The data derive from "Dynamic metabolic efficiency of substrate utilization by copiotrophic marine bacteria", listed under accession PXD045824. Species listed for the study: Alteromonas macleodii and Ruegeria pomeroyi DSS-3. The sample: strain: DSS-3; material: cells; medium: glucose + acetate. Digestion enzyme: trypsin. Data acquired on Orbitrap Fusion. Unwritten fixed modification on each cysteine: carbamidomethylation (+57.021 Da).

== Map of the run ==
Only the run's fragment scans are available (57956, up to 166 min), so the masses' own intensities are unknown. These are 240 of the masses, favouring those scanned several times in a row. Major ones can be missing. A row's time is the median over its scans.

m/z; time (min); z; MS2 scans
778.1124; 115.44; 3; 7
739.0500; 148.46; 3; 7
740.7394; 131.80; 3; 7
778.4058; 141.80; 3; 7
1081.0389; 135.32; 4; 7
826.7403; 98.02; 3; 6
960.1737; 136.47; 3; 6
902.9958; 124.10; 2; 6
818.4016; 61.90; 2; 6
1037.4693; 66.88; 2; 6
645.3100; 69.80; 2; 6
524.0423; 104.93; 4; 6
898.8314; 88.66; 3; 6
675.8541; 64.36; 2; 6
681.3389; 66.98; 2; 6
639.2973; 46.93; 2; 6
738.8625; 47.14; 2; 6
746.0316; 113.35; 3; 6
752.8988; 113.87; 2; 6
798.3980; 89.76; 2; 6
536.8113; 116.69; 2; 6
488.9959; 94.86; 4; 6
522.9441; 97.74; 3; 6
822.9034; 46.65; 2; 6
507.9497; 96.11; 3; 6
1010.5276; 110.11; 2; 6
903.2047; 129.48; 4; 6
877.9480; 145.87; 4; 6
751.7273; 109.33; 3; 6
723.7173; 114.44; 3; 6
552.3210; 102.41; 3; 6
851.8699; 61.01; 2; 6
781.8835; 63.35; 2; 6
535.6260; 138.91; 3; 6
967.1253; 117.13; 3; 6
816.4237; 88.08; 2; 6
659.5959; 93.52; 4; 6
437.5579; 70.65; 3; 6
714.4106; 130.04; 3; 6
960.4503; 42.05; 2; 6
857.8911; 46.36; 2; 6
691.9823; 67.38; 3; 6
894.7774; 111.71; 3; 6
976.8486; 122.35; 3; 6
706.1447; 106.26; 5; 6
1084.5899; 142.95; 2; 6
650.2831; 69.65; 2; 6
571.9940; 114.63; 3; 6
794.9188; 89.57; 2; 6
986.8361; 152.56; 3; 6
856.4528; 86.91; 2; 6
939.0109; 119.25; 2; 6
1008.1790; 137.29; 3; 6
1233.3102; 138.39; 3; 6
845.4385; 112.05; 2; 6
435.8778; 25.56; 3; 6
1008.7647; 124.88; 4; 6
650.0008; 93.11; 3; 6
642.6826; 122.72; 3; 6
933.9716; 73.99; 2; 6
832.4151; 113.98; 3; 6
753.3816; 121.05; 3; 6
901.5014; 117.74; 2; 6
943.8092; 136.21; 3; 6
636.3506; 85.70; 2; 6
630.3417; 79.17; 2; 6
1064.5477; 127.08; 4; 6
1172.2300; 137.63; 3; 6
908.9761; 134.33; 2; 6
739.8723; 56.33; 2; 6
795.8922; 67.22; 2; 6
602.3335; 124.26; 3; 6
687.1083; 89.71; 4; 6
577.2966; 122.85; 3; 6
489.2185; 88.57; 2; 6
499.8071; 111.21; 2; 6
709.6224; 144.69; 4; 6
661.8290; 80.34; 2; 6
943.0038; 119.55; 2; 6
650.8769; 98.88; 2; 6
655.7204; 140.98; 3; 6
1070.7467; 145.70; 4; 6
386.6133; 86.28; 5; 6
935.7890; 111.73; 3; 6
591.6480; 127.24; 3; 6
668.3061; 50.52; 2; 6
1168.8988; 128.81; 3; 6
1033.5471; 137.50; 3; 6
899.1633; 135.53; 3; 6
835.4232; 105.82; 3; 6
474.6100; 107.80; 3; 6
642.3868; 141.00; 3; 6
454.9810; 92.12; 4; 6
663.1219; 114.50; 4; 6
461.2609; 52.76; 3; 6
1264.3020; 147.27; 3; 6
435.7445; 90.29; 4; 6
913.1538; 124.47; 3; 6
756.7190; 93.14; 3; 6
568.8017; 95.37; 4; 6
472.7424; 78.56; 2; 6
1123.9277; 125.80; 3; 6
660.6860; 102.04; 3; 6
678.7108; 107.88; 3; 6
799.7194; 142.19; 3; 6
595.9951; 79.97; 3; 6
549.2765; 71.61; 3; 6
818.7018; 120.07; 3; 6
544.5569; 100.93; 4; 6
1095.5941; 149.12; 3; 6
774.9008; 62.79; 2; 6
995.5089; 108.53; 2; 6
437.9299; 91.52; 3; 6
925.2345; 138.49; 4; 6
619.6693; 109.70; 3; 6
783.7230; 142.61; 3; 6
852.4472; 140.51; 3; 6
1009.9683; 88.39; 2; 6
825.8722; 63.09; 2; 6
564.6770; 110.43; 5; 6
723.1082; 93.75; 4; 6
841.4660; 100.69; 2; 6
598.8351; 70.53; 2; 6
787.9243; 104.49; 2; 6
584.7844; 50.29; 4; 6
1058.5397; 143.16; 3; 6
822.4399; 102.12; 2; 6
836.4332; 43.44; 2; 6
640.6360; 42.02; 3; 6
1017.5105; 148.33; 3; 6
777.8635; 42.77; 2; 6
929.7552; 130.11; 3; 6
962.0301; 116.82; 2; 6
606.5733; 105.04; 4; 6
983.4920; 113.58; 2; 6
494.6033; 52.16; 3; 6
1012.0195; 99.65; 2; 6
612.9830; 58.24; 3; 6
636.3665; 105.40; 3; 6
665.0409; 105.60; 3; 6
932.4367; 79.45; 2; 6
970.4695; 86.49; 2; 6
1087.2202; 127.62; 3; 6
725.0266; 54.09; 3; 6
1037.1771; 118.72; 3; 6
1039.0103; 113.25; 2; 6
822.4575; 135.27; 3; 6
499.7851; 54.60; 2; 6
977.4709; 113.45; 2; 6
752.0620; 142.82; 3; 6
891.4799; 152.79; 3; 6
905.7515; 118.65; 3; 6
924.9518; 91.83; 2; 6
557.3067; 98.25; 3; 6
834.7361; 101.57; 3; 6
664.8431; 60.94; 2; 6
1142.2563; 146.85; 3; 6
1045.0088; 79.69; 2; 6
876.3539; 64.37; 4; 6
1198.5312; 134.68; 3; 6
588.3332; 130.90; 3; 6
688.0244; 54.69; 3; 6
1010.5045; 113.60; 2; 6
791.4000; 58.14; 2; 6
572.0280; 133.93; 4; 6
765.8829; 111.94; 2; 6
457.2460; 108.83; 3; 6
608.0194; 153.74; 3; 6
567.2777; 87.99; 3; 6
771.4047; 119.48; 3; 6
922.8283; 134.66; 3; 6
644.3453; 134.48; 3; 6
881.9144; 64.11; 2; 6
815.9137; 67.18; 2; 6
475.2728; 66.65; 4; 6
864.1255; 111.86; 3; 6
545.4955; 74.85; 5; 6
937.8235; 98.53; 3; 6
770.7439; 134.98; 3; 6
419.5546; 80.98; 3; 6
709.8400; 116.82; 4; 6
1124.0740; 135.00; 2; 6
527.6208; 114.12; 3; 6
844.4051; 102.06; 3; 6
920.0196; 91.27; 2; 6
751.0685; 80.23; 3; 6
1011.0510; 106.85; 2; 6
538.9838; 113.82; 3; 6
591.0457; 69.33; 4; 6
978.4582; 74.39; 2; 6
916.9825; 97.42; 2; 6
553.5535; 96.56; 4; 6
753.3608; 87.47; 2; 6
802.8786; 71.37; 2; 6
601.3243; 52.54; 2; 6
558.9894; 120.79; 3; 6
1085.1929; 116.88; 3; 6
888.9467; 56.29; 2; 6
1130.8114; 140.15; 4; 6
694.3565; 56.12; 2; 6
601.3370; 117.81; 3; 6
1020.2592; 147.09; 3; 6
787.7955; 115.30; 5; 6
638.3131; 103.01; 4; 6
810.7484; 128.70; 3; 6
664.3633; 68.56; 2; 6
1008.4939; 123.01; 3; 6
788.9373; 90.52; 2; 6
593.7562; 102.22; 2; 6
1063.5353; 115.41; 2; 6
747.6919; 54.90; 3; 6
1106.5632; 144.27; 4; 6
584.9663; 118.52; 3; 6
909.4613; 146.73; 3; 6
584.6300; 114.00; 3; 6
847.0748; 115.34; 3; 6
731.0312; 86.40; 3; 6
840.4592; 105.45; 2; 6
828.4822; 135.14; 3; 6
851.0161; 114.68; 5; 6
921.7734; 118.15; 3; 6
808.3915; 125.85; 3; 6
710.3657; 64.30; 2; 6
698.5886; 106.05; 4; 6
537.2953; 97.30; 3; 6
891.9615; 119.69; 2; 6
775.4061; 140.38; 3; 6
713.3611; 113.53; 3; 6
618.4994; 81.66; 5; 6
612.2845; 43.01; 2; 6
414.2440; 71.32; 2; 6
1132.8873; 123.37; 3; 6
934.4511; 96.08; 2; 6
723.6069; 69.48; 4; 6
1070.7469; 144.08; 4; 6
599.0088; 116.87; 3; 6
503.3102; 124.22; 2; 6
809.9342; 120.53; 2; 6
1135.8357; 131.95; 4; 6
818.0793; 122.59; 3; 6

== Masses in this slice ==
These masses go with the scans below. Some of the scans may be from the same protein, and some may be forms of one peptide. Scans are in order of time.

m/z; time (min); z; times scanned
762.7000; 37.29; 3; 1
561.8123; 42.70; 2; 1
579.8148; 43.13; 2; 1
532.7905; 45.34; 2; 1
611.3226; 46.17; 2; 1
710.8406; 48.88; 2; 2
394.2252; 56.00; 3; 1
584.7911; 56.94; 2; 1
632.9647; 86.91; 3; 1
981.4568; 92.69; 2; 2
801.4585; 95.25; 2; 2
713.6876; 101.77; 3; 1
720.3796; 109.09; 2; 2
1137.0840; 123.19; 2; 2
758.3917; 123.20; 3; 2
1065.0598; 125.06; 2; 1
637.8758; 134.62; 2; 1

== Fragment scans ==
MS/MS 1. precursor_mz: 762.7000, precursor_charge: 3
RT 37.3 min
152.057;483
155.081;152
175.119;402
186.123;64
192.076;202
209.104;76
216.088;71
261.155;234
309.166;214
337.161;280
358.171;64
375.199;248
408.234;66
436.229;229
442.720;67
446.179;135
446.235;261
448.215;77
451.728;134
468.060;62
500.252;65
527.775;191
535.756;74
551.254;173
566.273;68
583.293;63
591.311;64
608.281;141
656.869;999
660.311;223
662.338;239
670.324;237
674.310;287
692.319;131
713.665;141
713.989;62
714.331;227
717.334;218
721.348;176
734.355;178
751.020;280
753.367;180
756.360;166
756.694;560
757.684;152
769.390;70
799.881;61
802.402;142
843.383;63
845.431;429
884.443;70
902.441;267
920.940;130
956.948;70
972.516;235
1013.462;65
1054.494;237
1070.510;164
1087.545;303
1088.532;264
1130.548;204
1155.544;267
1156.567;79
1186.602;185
Putative IDs: unidentified

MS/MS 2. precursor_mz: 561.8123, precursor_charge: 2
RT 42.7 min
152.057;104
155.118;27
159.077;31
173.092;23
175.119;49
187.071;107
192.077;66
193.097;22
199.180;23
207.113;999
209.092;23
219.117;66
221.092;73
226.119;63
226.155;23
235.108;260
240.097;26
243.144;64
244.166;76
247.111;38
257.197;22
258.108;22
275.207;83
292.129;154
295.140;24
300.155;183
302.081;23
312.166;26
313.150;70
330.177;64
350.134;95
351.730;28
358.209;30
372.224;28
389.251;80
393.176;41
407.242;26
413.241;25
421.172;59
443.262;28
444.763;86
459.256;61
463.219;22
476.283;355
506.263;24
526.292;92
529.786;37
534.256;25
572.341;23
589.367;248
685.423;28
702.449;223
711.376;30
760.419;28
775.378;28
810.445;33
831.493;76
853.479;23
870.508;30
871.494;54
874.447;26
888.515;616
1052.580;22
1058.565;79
Putative IDs:
1. AYGELISNKK: 99%
Fragment matches:
m/z 275.207: y2
m/z 389.251: y3
m/z 476.283: y4
m/z 589.367: y5
m/z 702.449: y6
m/z 351.730: y6(2+)
m/z 831.493: y7
m/z 888.515: y8
m/z 444.763: y8(2+)
m/z 526.292: y9(2+)
m/z 235.108: b2
m/z 292.129: b3
m/z 421.172: b4
m/z 534.256: b5
m/z 257.197: y2-H2O
m/z 372.224: y3-NH3
m/z 459.256: y4-NH3
m/z 572.341: y5-NH3
m/z 685.423: y6-NH3
m/z 407.242: y7-H2O(2+)
m/z 870.508: y8-H2O
m/z 871.494: y8-NH3
m/z 207.113: a2
m/z 393.176: a4
m/z 506.263: a5
m/z 159.077: internal GE-CO
m/z 187.071: internal GE
m/z 193.097: internal YG-CO
m/z 221.092: internal YG
m/z 243.144: internal NK
m/z 300.155: internal GEL
m/z 312.166: internal SNK-H2O
m/z 330.177: internal SNK
m/z 350.134: internal YGE
m/z 413.241: internal GELI
m/z 443.262: internal ISNK
m/z 463.219: internal YGEL

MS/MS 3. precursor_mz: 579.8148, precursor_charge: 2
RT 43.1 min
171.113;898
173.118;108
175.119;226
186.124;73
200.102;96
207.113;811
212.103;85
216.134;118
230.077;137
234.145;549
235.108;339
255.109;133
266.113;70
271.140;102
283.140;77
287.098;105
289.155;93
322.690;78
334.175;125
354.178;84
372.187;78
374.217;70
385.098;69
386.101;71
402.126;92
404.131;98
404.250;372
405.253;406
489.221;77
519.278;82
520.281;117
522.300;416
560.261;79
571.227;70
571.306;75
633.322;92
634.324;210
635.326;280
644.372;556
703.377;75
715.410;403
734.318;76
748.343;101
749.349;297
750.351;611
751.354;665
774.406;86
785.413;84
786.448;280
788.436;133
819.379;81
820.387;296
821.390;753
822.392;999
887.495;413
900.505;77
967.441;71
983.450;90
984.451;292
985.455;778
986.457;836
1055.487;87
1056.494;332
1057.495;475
Putative IDs:
1. DRLATVEAQR: 90%
Fragment matches:
m/z 175.119: y1
m/z 374.217: y3
m/z 703.377: y6
m/z 774.406: y7
m/z 887.495: y8
m/z 522.300: y9(2+)
m/z 785.413: b7
m/z 255.109: b2-NH3
m/z 571.306: prec-NH3(2+)

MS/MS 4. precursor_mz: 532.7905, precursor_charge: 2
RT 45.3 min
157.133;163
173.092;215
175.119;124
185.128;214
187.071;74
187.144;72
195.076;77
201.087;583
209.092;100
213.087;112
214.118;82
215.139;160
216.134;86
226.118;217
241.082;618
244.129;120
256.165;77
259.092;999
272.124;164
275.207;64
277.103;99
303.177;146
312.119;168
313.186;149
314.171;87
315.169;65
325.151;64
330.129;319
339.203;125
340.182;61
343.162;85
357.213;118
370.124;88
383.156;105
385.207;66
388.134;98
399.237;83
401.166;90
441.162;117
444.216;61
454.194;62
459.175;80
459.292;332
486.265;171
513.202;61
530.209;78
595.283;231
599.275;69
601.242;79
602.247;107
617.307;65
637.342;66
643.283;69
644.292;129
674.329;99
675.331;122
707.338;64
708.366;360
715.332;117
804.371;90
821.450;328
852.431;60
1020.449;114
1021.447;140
Putative IDs:
1. DKLLYEQR: 99%
Fragment matches:
m/z 175.119: y1
m/z 303.177: y2
m/z 595.283: y4
m/z 708.366: y5
m/z 821.450: y6
m/z 244.129: b2
m/z 357.213: b3
m/z 226.118: b2-H2O
m/z 339.203: b3-H2O
m/z 340.182: b3-NH3
m/z 216.134: a2

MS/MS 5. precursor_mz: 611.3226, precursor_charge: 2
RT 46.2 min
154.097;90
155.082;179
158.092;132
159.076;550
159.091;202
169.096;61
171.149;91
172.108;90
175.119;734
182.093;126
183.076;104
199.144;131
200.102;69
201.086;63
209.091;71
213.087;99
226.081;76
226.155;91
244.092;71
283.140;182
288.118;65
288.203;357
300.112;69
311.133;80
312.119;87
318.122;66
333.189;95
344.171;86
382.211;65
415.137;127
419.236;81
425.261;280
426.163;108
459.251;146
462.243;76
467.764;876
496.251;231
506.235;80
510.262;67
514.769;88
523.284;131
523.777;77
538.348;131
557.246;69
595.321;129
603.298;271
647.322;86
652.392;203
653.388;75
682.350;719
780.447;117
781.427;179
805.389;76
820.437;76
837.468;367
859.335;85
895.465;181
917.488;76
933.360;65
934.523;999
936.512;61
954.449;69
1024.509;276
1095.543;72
Putative IDs:
1. SAEPGQNLHLR: 99%
Fragment matches:
m/z 175.119: y1
m/z 288.203: y2
m/z 425.261: y3
m/z 538.348: y4
m/z 652.392: y5
m/z 780.447: y6
m/z 837.468: y7
m/z 419.236: y7(2+)
m/z 934.523: y8
m/z 467.764: y8(2+)
m/z 159.076: b2
m/z 288.118: b3
m/z 158.092: y1-NH3
m/z 382.211: y6-NH3(2+)
m/z 820.437: y7-NH3
m/z 917.488: y8-NH3
m/z 459.251: y8-NH3(2+)
m/z 523.284: y9-H2O(2+)
m/z 523.777: y9-NH3(2+)
m/z 155.082: internal PG
m/z 183.076: internal AE-H2O
m/z 201.086: internal AE
m/z 283.140: internal PGQ
m/z 647.322: internal PGQNLH
Likely also present: QAENVSVYSAR/2 at m/z 612.30, with b2 200.102, y3 333.189, y4 496.251, y5 595.321, y6 682.350, y8 895.465, y9 1024.509, y10 1095.543

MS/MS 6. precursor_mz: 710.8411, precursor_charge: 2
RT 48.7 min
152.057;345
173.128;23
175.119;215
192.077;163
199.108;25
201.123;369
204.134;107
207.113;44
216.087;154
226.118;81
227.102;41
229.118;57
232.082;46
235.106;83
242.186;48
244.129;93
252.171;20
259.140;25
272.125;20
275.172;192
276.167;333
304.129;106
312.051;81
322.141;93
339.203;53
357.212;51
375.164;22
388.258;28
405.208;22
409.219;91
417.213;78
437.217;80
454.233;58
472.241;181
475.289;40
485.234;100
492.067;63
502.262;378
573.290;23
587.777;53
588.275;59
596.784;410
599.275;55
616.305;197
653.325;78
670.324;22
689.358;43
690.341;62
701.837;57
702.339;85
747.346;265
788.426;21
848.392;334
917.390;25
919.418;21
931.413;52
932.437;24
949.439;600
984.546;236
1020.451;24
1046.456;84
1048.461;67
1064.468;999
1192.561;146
Putative IDs:
1. DLKDTTMNPETR: 99%
Fragment matches:
m/z 175.119: y1
m/z 276.167: y2
m/z 405.208: y3
m/z 502.262: y4
m/z 616.305: y5
m/z 747.346: y6
m/z 848.392: y7
m/z 949.439: y8
m/z 1064.468: y9
m/z 1192.561: y10
m/z 596.784: y10(2+)
m/z 653.325: y11(2+)
m/z 229.118: b2
m/z 357.212: b3
m/z 472.241: b4
m/z 573.290: b5
m/z 919.418: b8
m/z 259.140: y2-NH3
m/z 485.234: y4-NH3
m/z 599.275: y5-NH3
m/z 1046.456: y9-H2O
m/z 587.777: y10-H2O(2+)
m/z 588.275: y10-NH3(2+)
m/z 339.203: b3-H2O
m/z 454.233: b4-H2O
m/z 201.123: a2
m/z 701.837: prec-H2O(2+)
m/z 199.108: internal PE-CO
m/z 227.102: internal PE
m/z 242.186: internal LK
m/z 244.129: internal KD
m/z 702.339: prec-H2O(2+) iso1

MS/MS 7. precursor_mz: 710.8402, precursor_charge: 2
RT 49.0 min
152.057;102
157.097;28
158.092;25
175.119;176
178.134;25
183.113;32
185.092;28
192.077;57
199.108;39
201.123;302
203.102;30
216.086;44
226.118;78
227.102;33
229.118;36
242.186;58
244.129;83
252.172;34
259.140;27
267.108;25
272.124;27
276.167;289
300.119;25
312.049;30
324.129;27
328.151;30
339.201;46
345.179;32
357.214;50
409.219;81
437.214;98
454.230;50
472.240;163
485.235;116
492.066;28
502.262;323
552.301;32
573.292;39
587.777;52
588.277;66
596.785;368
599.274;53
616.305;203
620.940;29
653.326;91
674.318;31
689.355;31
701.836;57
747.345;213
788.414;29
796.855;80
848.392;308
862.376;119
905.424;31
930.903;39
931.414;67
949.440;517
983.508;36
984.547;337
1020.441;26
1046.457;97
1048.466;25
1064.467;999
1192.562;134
The same precursor as scan 6 and at about the same time. Recurring here: scan 6's y5, y6, y7, y8, y9, y10, y10(2+) and y11(2+).
Putative IDs:
1. DLKDTTMNPETR: 99%
Fragment matches:
m/z 175.119: y1
m/z 276.167: y2
m/z 502.262: y4
m/z 616.305: y5
m/z 747.345: y6
m/z 848.392: y7
m/z 949.440: y8
m/z 1064.467: y9
m/z 1192.562: y10
m/z 596.785: y10(2+)
m/z 653.326: y11(2+)
m/z 229.118: b2
m/z 357.214: b3
m/z 472.240: b4
m/z 573.292: b5
m/z 158.092: y1-NH3
m/z 259.140: y2-NH3
m/z 485.235: y4-NH3
m/z 599.274: y5-NH3
m/z 1046.457: y9-H2O
m/z 587.777: y10-H2O(2+)
m/z 588.277: y10-NH3(2+)
m/z 339.201: b3-H2O
m/z 454.230: b4-H2O
m/z 201.123: a2
m/z 701.836: prec-H2O(2+)
m/z 185.092: internal TT-H2O
m/z 199.108: internal PE-CO
m/z 203.102: internal TT
m/z 227.102: internal PE
m/z 242.186: internal LK
m/z 244.129: internal KD
m/z 328.151: internal PET
m/z 345.179: internal KDT

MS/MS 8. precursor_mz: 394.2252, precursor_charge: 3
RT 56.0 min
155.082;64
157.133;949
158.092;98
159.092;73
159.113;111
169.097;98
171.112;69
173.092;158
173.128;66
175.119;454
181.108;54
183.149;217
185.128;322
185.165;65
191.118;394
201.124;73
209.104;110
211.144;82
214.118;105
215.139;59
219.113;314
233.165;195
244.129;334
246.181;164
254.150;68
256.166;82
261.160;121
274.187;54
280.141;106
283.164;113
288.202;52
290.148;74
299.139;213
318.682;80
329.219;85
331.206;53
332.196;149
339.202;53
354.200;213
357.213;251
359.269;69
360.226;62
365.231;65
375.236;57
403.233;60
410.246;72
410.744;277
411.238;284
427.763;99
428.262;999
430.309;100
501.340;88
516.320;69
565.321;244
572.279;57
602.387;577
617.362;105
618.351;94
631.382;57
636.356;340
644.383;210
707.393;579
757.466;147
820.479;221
Putative IDs:
1. AAAFLAAHPGVR: 99%
Fragment matches:
m/z 175.119: y1
m/z 274.187: y2
m/z 331.206: y3
m/z 428.262: y4
m/z 565.321: y5
m/z 283.164: y5(2+)
m/z 636.356: y6
m/z 318.682: y6(2+)
m/z 707.393: y7
m/z 354.200: y7(2+)
m/z 820.479: y8
m/z 410.744: y8(2+)
m/z 214.118: b3
m/z 158.092: y1-NH3
m/z 411.238: y4-NH3
m/z 254.150: internal PGV
m/z 256.166: internal LAA
m/z 280.141: internal AAH
m/z 290.148: internal AAF
m/z 332.196: internal AFL
m/z 403.233: internal AAFL

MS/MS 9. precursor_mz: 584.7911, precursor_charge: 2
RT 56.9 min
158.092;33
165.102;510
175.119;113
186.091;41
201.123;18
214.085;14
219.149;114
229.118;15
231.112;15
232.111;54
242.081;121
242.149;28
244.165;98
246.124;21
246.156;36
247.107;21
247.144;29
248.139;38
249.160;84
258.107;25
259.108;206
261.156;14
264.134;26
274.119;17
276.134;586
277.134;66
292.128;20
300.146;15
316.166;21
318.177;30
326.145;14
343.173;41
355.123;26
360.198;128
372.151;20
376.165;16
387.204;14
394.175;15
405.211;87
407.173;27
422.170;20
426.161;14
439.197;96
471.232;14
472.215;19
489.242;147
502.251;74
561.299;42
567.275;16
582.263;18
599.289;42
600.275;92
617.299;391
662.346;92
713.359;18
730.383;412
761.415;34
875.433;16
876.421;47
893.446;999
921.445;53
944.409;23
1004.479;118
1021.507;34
Putative IDs:
1. FQYIQENAR: 99%
Fragment matches:
m/z 175.119: y1
m/z 246.156: y2
m/z 360.198: y3
m/z 489.242: y4
m/z 617.299: y5
m/z 730.383: y6
m/z 893.446: y7
m/z 1021.507: y8
m/z 276.134: b2
m/z 439.197: b3
m/z 158.092: y1-NH3
m/z 343.173: y3-NH3
m/z 471.232: y4-H2O
m/z 472.215: y4-NH3
m/z 599.289: y5-H2O
m/z 600.275: y5-NH3
m/z 300.146: y5-H2O(2+)
m/z 713.359: y6-NH3
m/z 875.433: y7-H2O
m/z 876.421: y7-NH3
m/z 1004.479: y8-NH3
m/z 502.251: y8-H2O(2+)
m/z 259.108: b2-NH3
m/z 422.170: b3-NH3
m/z 248.139: a2
m/z 242.149: internal IQ
m/z 258.107: internal QE
m/z 264.134: internal QY-CO
m/z 292.128: internal QY
m/z 372.151: internal QEN
Likely also present: FVCVTGVSGGGK/2 at m/z 584.30, with b2 247.144, y3 261.156, y4 318.177, y5 405.211, b3 407.173, y7 561.299, y8 662.346, y9 761.415, y10 921.445

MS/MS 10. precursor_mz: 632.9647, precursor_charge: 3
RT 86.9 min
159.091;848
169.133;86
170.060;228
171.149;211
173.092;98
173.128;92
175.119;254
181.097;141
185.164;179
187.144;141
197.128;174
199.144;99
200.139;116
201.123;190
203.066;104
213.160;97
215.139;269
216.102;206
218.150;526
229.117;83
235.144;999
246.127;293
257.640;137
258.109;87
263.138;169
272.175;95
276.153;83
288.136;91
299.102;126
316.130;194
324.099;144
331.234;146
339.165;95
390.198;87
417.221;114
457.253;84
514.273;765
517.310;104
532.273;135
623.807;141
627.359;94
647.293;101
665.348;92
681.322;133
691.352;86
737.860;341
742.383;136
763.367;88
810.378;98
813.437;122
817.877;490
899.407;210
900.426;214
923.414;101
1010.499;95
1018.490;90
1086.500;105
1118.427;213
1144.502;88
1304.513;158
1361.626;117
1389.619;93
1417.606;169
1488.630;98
Putative IDs:
1. VYCLDEAERDEWLAK: 99%
Fragment matches:
m/z 218.150: y2
m/z 331.234: y3
m/z 517.310: y4
m/z 623.807: y10(2+)
m/z 1361.626: y11
m/z 681.322: y11(2+)
m/z 737.860: y12(2+)
m/z 817.877: y13(2+)
m/z 899.407: y14(2+)
m/z 263.138: b2
m/z 200.139: y2-H2O
m/z 201.123: y2-NH3
m/z 235.144: a2
m/z 159.091: immonium W

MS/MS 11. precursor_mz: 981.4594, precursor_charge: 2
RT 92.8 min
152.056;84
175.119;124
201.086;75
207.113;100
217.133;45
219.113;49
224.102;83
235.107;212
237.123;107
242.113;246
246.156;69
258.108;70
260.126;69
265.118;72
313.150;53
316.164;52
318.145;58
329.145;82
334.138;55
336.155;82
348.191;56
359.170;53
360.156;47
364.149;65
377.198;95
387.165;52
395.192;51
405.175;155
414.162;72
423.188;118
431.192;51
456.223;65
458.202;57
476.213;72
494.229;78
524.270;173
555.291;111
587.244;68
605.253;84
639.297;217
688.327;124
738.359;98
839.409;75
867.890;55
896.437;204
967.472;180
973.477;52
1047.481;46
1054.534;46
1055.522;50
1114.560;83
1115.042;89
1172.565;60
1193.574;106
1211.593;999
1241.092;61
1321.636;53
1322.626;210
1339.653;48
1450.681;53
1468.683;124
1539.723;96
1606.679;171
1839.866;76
Putative IDs:
1. ASTYAEQPFAGTVDFTEK: 99%
Fragment matches:
m/z 377.198: y3
m/z 524.270: y4
m/z 639.297: y5
m/z 738.359: y6
m/z 839.409: y7
m/z 896.437: y8
m/z 967.472: y9
m/z 1114.560: y10
m/z 1211.593: y11
m/z 1339.653: y12
m/z 1468.683: y13
m/z 1539.723: y14
m/z 260.126: b3
m/z 423.188: b4
m/z 494.229: b5
m/z 1193.574: y11-H2O
m/z 1321.636: y12-H2O
m/z 1322.626: y12-NH3
m/z 1450.681: y13-H2O
m/z 242.113: b3-H2O
m/z 405.175: b4-H2O
m/z 476.213: b5-H2O
m/z 605.253: b6-H2O
m/z 395.192: a4
m/z 201.086: internal AE
m/z 207.113: internal YA-CO
m/z 219.113: internal FA
m/z 235.107: internal YA
m/z 237.123: internal TY-CO
m/z 258.108: internal EQ
m/z 265.118: internal TY
m/z 316.164: internal PFA
m/z 318.145: internal TYA-H2O
m/z 329.145: internal AEQ
m/z 336.155: internal TYA
m/z 364.149: internal YAE

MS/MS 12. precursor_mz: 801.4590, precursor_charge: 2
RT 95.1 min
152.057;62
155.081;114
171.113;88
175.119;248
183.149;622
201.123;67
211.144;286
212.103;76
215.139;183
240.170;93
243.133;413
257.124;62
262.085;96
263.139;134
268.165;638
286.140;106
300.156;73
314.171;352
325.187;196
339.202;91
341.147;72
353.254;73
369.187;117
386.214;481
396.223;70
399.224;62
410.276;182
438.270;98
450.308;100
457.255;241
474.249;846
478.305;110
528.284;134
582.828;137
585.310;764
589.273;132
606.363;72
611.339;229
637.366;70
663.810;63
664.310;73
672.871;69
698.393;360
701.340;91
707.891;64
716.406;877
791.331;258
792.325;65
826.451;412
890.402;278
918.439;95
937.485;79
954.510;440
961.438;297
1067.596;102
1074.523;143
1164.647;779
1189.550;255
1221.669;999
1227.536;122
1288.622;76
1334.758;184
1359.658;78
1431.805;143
Putative IDs:
1. GLPLGPIQQIGAAPNR: 99%
Fragment matches:
m/z 175.119: y1
m/z 386.214: y3
m/z 457.255: y4
m/z 528.284: y5
m/z 585.310: y6
m/z 698.393: y7
m/z 826.451: y8
m/z 954.510: y9
m/z 1067.596: y10
m/z 1164.647: y11
m/z 582.828: y11(2+)
m/z 1221.669: y12
m/z 611.339: y12(2+)
m/z 1334.758: y13
m/z 1431.805: y14
m/z 716.406: y14(2+)
m/z 171.113: b2
m/z 268.165: b3
m/z 438.270: b5
m/z 369.187: y3-NH3
m/z 937.485: y9-NH3
m/z 707.891: y14-NH3(2+)
m/z 240.170: a3
m/z 410.276: a5
m/z 155.081: internal GP
m/z 183.149: internal LP-CO
m/z 211.144: internal LP
m/z 212.103: internal PN
m/z 257.124: internal QQ
m/z 339.202: internal PIQ
m/z 396.223: internal GPIQ
m/z 478.305: internal PLGPI
m/z 606.363: internal PLGPIQ
m/z 637.366: internal PIQQIG

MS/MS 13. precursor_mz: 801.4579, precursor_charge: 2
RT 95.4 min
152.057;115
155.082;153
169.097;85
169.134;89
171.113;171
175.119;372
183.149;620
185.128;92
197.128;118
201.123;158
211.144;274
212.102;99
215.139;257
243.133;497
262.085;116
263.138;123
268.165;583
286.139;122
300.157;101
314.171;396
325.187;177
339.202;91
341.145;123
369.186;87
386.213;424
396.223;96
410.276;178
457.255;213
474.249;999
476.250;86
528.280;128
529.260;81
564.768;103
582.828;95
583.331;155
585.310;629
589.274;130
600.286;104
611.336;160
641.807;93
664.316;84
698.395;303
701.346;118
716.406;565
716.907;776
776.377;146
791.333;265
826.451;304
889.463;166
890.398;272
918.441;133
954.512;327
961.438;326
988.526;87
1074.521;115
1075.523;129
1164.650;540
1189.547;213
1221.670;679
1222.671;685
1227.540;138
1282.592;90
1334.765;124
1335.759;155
Same precursor as scan 12 and at about the same time. The peaks in common include that scan's y7, y8, y9, y11, y11(2+), y12, y12(2+) and y14(2+).
Putative IDs:
1. GLPLGPIQQIGAAPNR: 99%
Fragment matches:
m/z 175.119: y1
m/z 386.213: y3
m/z 457.255: y4
m/z 585.310: y6
m/z 698.395: y7
m/z 826.451: y8
m/z 954.512: y9
m/z 1164.650: y11
m/z 582.828: y11(2+)
m/z 1221.670: y12
m/z 611.336: y12(2+)
m/z 716.406: y14(2+)
m/z 171.113: b2
m/z 268.165: b3
m/z 369.186: y3-NH3
m/z 339.202: internal PIQ
m/z 396.223: internal GPIQ
m/z 716.907: y14(2+) iso1
m/z 1222.671: y12 iso1

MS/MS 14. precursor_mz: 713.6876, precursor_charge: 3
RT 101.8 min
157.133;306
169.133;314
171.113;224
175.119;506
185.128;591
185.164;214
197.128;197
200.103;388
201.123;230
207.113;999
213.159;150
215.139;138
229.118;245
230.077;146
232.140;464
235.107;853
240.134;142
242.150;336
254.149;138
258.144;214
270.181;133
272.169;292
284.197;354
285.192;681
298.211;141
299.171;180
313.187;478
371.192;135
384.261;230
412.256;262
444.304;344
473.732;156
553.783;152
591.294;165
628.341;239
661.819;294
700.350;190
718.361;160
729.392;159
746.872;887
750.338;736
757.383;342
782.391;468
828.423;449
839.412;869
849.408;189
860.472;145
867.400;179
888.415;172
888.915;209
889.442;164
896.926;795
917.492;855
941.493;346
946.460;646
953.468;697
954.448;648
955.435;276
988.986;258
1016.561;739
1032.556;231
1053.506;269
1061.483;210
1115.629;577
Putative IDs: unknown
Several fragments fit a peptide of similar m/z: IAVISYDNSIDPVGACVGMR/3 at m/z 713.02, with y1 175.119, b2 185.128, b3 284.197, y7 750.338, y8 849.408, y9 946.460, y10 1061.483

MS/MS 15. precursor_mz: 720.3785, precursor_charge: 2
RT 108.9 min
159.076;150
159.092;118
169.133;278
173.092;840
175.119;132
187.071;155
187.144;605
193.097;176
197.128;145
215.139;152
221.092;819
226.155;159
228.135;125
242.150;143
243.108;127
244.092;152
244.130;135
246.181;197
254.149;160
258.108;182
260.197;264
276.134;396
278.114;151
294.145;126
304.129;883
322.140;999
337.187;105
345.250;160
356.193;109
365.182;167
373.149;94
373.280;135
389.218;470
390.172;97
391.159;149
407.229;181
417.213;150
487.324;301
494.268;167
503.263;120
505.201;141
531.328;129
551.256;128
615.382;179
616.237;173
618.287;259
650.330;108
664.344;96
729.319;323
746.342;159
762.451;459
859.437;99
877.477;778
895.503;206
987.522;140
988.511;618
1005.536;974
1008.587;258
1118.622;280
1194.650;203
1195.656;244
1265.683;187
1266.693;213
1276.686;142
Putative IDs:
1. YGTIQDFQNLIK: 99%
Fragment matches:
m/z 260.197: y2
m/z 373.280: y3
m/z 487.324: y4
m/z 615.382: y5
m/z 762.451: y6
m/z 877.477: y7
m/z 1005.536: y8
m/z 1118.622: y9
m/z 1276.686: y11
m/z 221.092: b2
m/z 322.140: b3
m/z 987.522: y8-H2O
m/z 988.511: y8-NH3
m/z 494.268: y8-H2O(2+)
m/z 304.129: b3-H2O
m/z 417.213: b4-H2O
m/z 193.097: a2
m/z 294.145: a3
m/z 159.076: internal GT
m/z 187.144: internal TI-CO
m/z 197.128: internal TI-H2O
m/z 215.139: internal TI
m/z 228.135: internal NL
m/z 242.150: internal IQ
m/z 243.108: internal QN
m/z 244.092: internal QD
m/z 276.134: internal FQ
m/z 356.193: internal QNL
m/z 391.159: internal QDF
m/z 503.263: internal FQNL
m/z 505.201: internal DFQN

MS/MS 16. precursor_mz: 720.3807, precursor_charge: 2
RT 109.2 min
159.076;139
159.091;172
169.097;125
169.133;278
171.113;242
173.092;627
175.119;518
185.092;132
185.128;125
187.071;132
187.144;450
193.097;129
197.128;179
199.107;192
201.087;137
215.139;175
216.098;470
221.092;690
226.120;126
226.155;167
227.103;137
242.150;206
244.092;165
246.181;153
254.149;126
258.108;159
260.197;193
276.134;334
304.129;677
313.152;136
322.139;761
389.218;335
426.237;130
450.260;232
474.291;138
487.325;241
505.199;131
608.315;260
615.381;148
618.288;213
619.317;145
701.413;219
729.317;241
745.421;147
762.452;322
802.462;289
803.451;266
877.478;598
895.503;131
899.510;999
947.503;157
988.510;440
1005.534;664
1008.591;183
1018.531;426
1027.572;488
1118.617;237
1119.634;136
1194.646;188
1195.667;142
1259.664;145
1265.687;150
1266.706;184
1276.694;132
The same precursor as scan 15 and at about the same time. Shared peaks include scan 15's y2, y4, y5, y6, y7, y8, y9 and y11.
Putative IDs:
1. YGTIQDFQNLIK: 99%
Fragment matches:
m/z 260.197: y2
m/z 487.325: y4
m/z 615.381: y5
m/z 762.452: y6
m/z 877.478: y7
m/z 1005.534: y8
m/z 1118.617: y9
m/z 1276.694: y11
m/z 221.092: b2
m/z 322.139: b3
m/z 745.421: y6-NH3
m/z 988.510: y8-NH3
m/z 1259.664: y11-NH3
m/z 304.129: b3-H2O
m/z 193.097: a2
Likely also present: SQLAAHPELALGAPTNIWLR/3 at m/z 720.06, with y1 175.119, b2 216.098, b6 608.315, y5 701.413, y6 802.462, y7 899.510, b10 1018.531, y9 1027.572

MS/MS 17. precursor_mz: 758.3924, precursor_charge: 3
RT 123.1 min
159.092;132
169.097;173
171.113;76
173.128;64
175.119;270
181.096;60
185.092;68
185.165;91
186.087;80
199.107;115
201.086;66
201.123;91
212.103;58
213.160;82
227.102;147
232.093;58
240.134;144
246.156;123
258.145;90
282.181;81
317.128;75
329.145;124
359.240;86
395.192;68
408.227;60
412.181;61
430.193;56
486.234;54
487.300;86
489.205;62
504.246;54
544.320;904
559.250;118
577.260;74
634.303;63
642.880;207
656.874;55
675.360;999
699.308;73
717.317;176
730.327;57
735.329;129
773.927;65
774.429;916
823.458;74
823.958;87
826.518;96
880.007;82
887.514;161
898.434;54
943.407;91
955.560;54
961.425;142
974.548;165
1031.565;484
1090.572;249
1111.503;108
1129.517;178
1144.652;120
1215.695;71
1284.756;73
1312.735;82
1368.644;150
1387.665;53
Putative IDs:
1. SGSPTFGTPEPALGSLVMGQLAR: 99%
Fragment matches:
m/z 175.119: y1
m/z 246.156: y2
m/z 359.240: y3
m/z 487.300: y4
m/z 544.320: y5
m/z 675.360: y6
m/z 774.429: y7
m/z 887.514: y8
m/z 974.548: y9
m/z 1031.565: y10
m/z 1144.652: y11
m/z 1215.695: y12
m/z 1312.735: y13
m/z 656.874: y13(2+)
m/z 232.093: b3
m/z 329.145: b4
m/z 430.193: b5
m/z 577.260: b6
m/z 735.329: b8
m/z 961.425: b10
m/z 1129.517: b12
m/z 412.181: b5-H2O
m/z 559.250: b6-H2O
m/z 717.317: b8-H2O
m/z 943.407: b10-H2O
m/z 1111.503: b12-H2O
m/z 1368.644: b15-H2O
m/z 169.097: internal PA
m/z 171.113: internal LG
m/z 173.128: internal SL-CO
m/z 181.096: internal PT-H2O
m/z 185.092: internal SP
m/z 185.165: internal LV-CO
m/z 186.087: internal GQ
m/z 199.107: internal PT
m/z 201.123: internal SL
m/z 213.160: internal LV
m/z 227.102: internal PE
m/z 240.134: internal LGS-H2O
m/z 258.145: internal LGS
m/z 282.181: internal PAL
m/z 317.128: internal MGQ
m/z 395.192: internal PEPA
m/z 504.246: internal PTFGT

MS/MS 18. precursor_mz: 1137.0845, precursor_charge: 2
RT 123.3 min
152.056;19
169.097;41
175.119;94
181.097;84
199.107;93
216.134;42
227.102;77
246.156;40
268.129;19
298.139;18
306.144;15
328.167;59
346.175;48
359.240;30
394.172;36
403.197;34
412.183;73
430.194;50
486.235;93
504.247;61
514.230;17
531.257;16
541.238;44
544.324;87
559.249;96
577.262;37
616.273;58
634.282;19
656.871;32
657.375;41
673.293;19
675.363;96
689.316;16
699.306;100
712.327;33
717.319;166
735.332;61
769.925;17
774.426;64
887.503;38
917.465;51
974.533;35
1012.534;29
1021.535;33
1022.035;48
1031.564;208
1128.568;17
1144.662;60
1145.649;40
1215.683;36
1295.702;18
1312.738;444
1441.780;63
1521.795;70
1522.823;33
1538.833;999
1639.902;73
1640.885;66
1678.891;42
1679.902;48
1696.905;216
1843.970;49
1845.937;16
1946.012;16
Same neutral mass as scan 17, at another charge and at about the same time. The peaks in common include that scan's y7, y8, y9, y10, y11, y12, y13 and y13(2+).
Putative IDs:
1. SGSPTFGTPEPALGSLVMGQLAR: 99%
Fragment matches:
m/z 175.119: y1
m/z 246.156: y2
m/z 359.240: y3
m/z 544.324: y5
m/z 675.363: y6
m/z 774.426: y7
m/z 887.503: y8
m/z 974.533: y9
m/z 1031.564: y10
m/z 1144.662: y11
m/z 1215.683: y12
m/z 1312.738: y13
m/z 656.871: y13(2+)
m/z 1441.780: y14
m/z 1538.833: y15
m/z 769.925: y15(2+)
m/z 1639.902: y16
m/z 1696.905: y17
m/z 1843.970: y18
m/z 1021.535: y20(2+)
m/z 430.194: b5
m/z 577.262: b6
m/z 634.282: b7
m/z 735.332: b8
m/z 1295.702: y13-NH3
m/z 1521.795: y15-NH3
m/z 1678.891: y17-H2O
m/z 1012.534: y20-H2O(2+)
m/z 412.183: b5-H2O
m/z 559.249: b6-H2O
m/z 616.273: b7-H2O
m/z 717.319: b8-H2O
m/z 1128.568: prec-NH3(2+)
m/z 169.097: internal PA
m/z 181.097: internal PT-H2O
m/z 199.107: internal PT
m/z 227.102: internal PE
m/z 298.139: internal EPA
m/z 306.144: internal TFG
m/z 328.167: internal PTF-H2O
m/z 346.175: internal PTF
m/z 403.197: internal PTFG
m/z 504.247: internal PTFGT
m/z 657.375: y13(2+) iso1
m/z 1022.035: y20(2+) iso1
m/z 1679.902: y17-H2O iso1

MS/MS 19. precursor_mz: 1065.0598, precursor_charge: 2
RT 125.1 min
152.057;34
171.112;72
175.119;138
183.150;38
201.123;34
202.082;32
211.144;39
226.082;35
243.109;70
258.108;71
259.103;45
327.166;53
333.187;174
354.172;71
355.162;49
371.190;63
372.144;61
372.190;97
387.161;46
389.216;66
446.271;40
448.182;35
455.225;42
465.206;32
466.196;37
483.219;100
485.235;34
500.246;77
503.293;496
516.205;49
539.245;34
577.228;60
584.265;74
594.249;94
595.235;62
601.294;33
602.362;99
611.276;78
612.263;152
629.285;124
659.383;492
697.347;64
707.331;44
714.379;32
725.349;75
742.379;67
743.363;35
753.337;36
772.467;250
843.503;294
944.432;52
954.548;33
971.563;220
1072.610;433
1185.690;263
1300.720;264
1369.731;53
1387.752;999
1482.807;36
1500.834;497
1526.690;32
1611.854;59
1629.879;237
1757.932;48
Putative IDs:
1. LGSNQEISDLTQALGVGLGTR: 99%
Fragment matches:
m/z 175.119: y1
m/z 333.187: y3
m/z 446.271: y4
m/z 503.293: y5
m/z 602.362: y6
m/z 659.383: y7
m/z 772.467: y8
m/z 843.503: y9
m/z 971.563: y10
m/z 1072.610: y11
m/z 1185.690: y12
m/z 1300.720: y13
m/z 1387.752: y14
m/z 1500.834: y15
m/z 1629.879: y16
m/z 1757.932: y17
m/z 171.112: b2
m/z 372.190: b4
m/z 500.246: b5
m/z 629.285: b6
m/z 742.379: b7
m/z 944.432: b9
m/z 1369.731: y14-H2O
m/z 1611.854: y16-H2O
m/z 355.162: b4-NH3
m/z 483.219: b5-NH3
m/z 611.276: b6-H2O
m/z 612.263: b6-NH3
m/z 725.349: b7-NH3
m/z 601.294: a6
m/z 714.379: a7
m/z 201.123: internal IS
m/z 202.082: internal SN
m/z 243.109: internal NQ
m/z 258.108: internal QE
m/z 259.103: internal GSN
m/z 371.190: internal QEI
m/z 387.161: internal GSNQ
m/z 485.235: internal NQEI

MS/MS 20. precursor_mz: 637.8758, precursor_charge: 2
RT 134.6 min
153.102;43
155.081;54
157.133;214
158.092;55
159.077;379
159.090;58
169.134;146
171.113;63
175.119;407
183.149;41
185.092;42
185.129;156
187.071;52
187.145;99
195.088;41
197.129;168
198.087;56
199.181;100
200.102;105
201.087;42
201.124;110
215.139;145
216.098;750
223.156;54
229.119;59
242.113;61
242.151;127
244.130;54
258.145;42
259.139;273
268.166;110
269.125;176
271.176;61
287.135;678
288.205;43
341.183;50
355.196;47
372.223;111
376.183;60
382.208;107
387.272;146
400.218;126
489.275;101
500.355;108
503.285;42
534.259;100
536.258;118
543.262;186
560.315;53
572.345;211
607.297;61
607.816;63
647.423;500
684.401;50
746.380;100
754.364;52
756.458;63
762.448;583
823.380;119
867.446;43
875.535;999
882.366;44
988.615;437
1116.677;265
Putative IDs:
1. SAGAILDFLVLR: 99%
Fragment matches:
m/z 175.119: y1
m/z 288.205: y2
m/z 387.272: y3
m/z 500.355: y4
m/z 647.423: y5
m/z 762.448: y6
m/z 875.535: y7
m/z 988.615: y8
m/z 1116.677: y10
m/z 159.077: b2
m/z 216.098: b3
m/z 287.135: b4
m/z 400.218: b5
m/z 158.092: y1-NH3
m/z 271.176: y2-NH3
m/z 198.087: b3-H2O
m/z 269.125: b4-H2O
m/z 382.208: b5-H2O
m/z 259.139: a4
m/z 372.223: a5
m/z 157.133: internal AI-CO
m/z 185.129: internal AI
m/z 200.102: internal AGA
m/z 201.124: internal LD-CO
m/z 229.119: internal LD
m/z 242.151: internal GAI
m/z 376.183: internal LDF

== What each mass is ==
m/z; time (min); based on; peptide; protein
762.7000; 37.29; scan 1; unknown; -
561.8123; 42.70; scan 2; AYGELISNKK; parE
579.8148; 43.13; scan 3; DRLATVEAQR; parE
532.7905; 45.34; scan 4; DKLLYEQR; parE
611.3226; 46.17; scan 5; SAEPGQNLHLR; Methyltransferase (Q5LWW8)
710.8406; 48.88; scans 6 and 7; DLKDTTMNPETR; parE
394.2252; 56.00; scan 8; AAAFLAAHPGVR; Transcriptional regulator, LysR family (Q5LN33)
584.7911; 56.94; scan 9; FQYIQENAR; parE
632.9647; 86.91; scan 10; VYCLDEAERDEWLAK; parE
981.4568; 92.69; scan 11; ASTYAEQPFAGTVDFTEK; parE
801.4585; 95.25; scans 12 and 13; GLPLGPIQQIGAAPNR; parE
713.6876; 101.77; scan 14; unknown; -
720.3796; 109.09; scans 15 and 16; YGTIQDFQNLIK; Methyltransferase (Q5LWW8)
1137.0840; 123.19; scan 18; SGSPTFGTPEPALGSLVMGQLAR; Methyltransferase (Q5LWW8)
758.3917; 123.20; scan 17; SGSPTFGTPEPALGSLVMGQLAR; Methyltransferase (Q5LWW8)
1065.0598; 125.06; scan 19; LGSNQEISDLTQALGVGLGTR; parE
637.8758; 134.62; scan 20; SAGAILDFLVLR; parE

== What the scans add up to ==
- Scans 2, 3, 4, 6, 7, 9, 10, 11, 12, 13, 19 and 20: 10 peptides of DNA topoisomerase 4 subunit B (parE, Q5LU07). These scans cover residues 146-153, 157-172, 246-263, 313-322, 354-363, 383-394, 476-496, 558-572, 595-606 and 637-645 of its 652 residues.
- Scans 5, 15, 16, 17 and 18: 3 peptides of Methyltransferase (SPO0167, Q5LWW8). These scans cover residues 22-32, 152-163 and 323-345 of its 522 residues.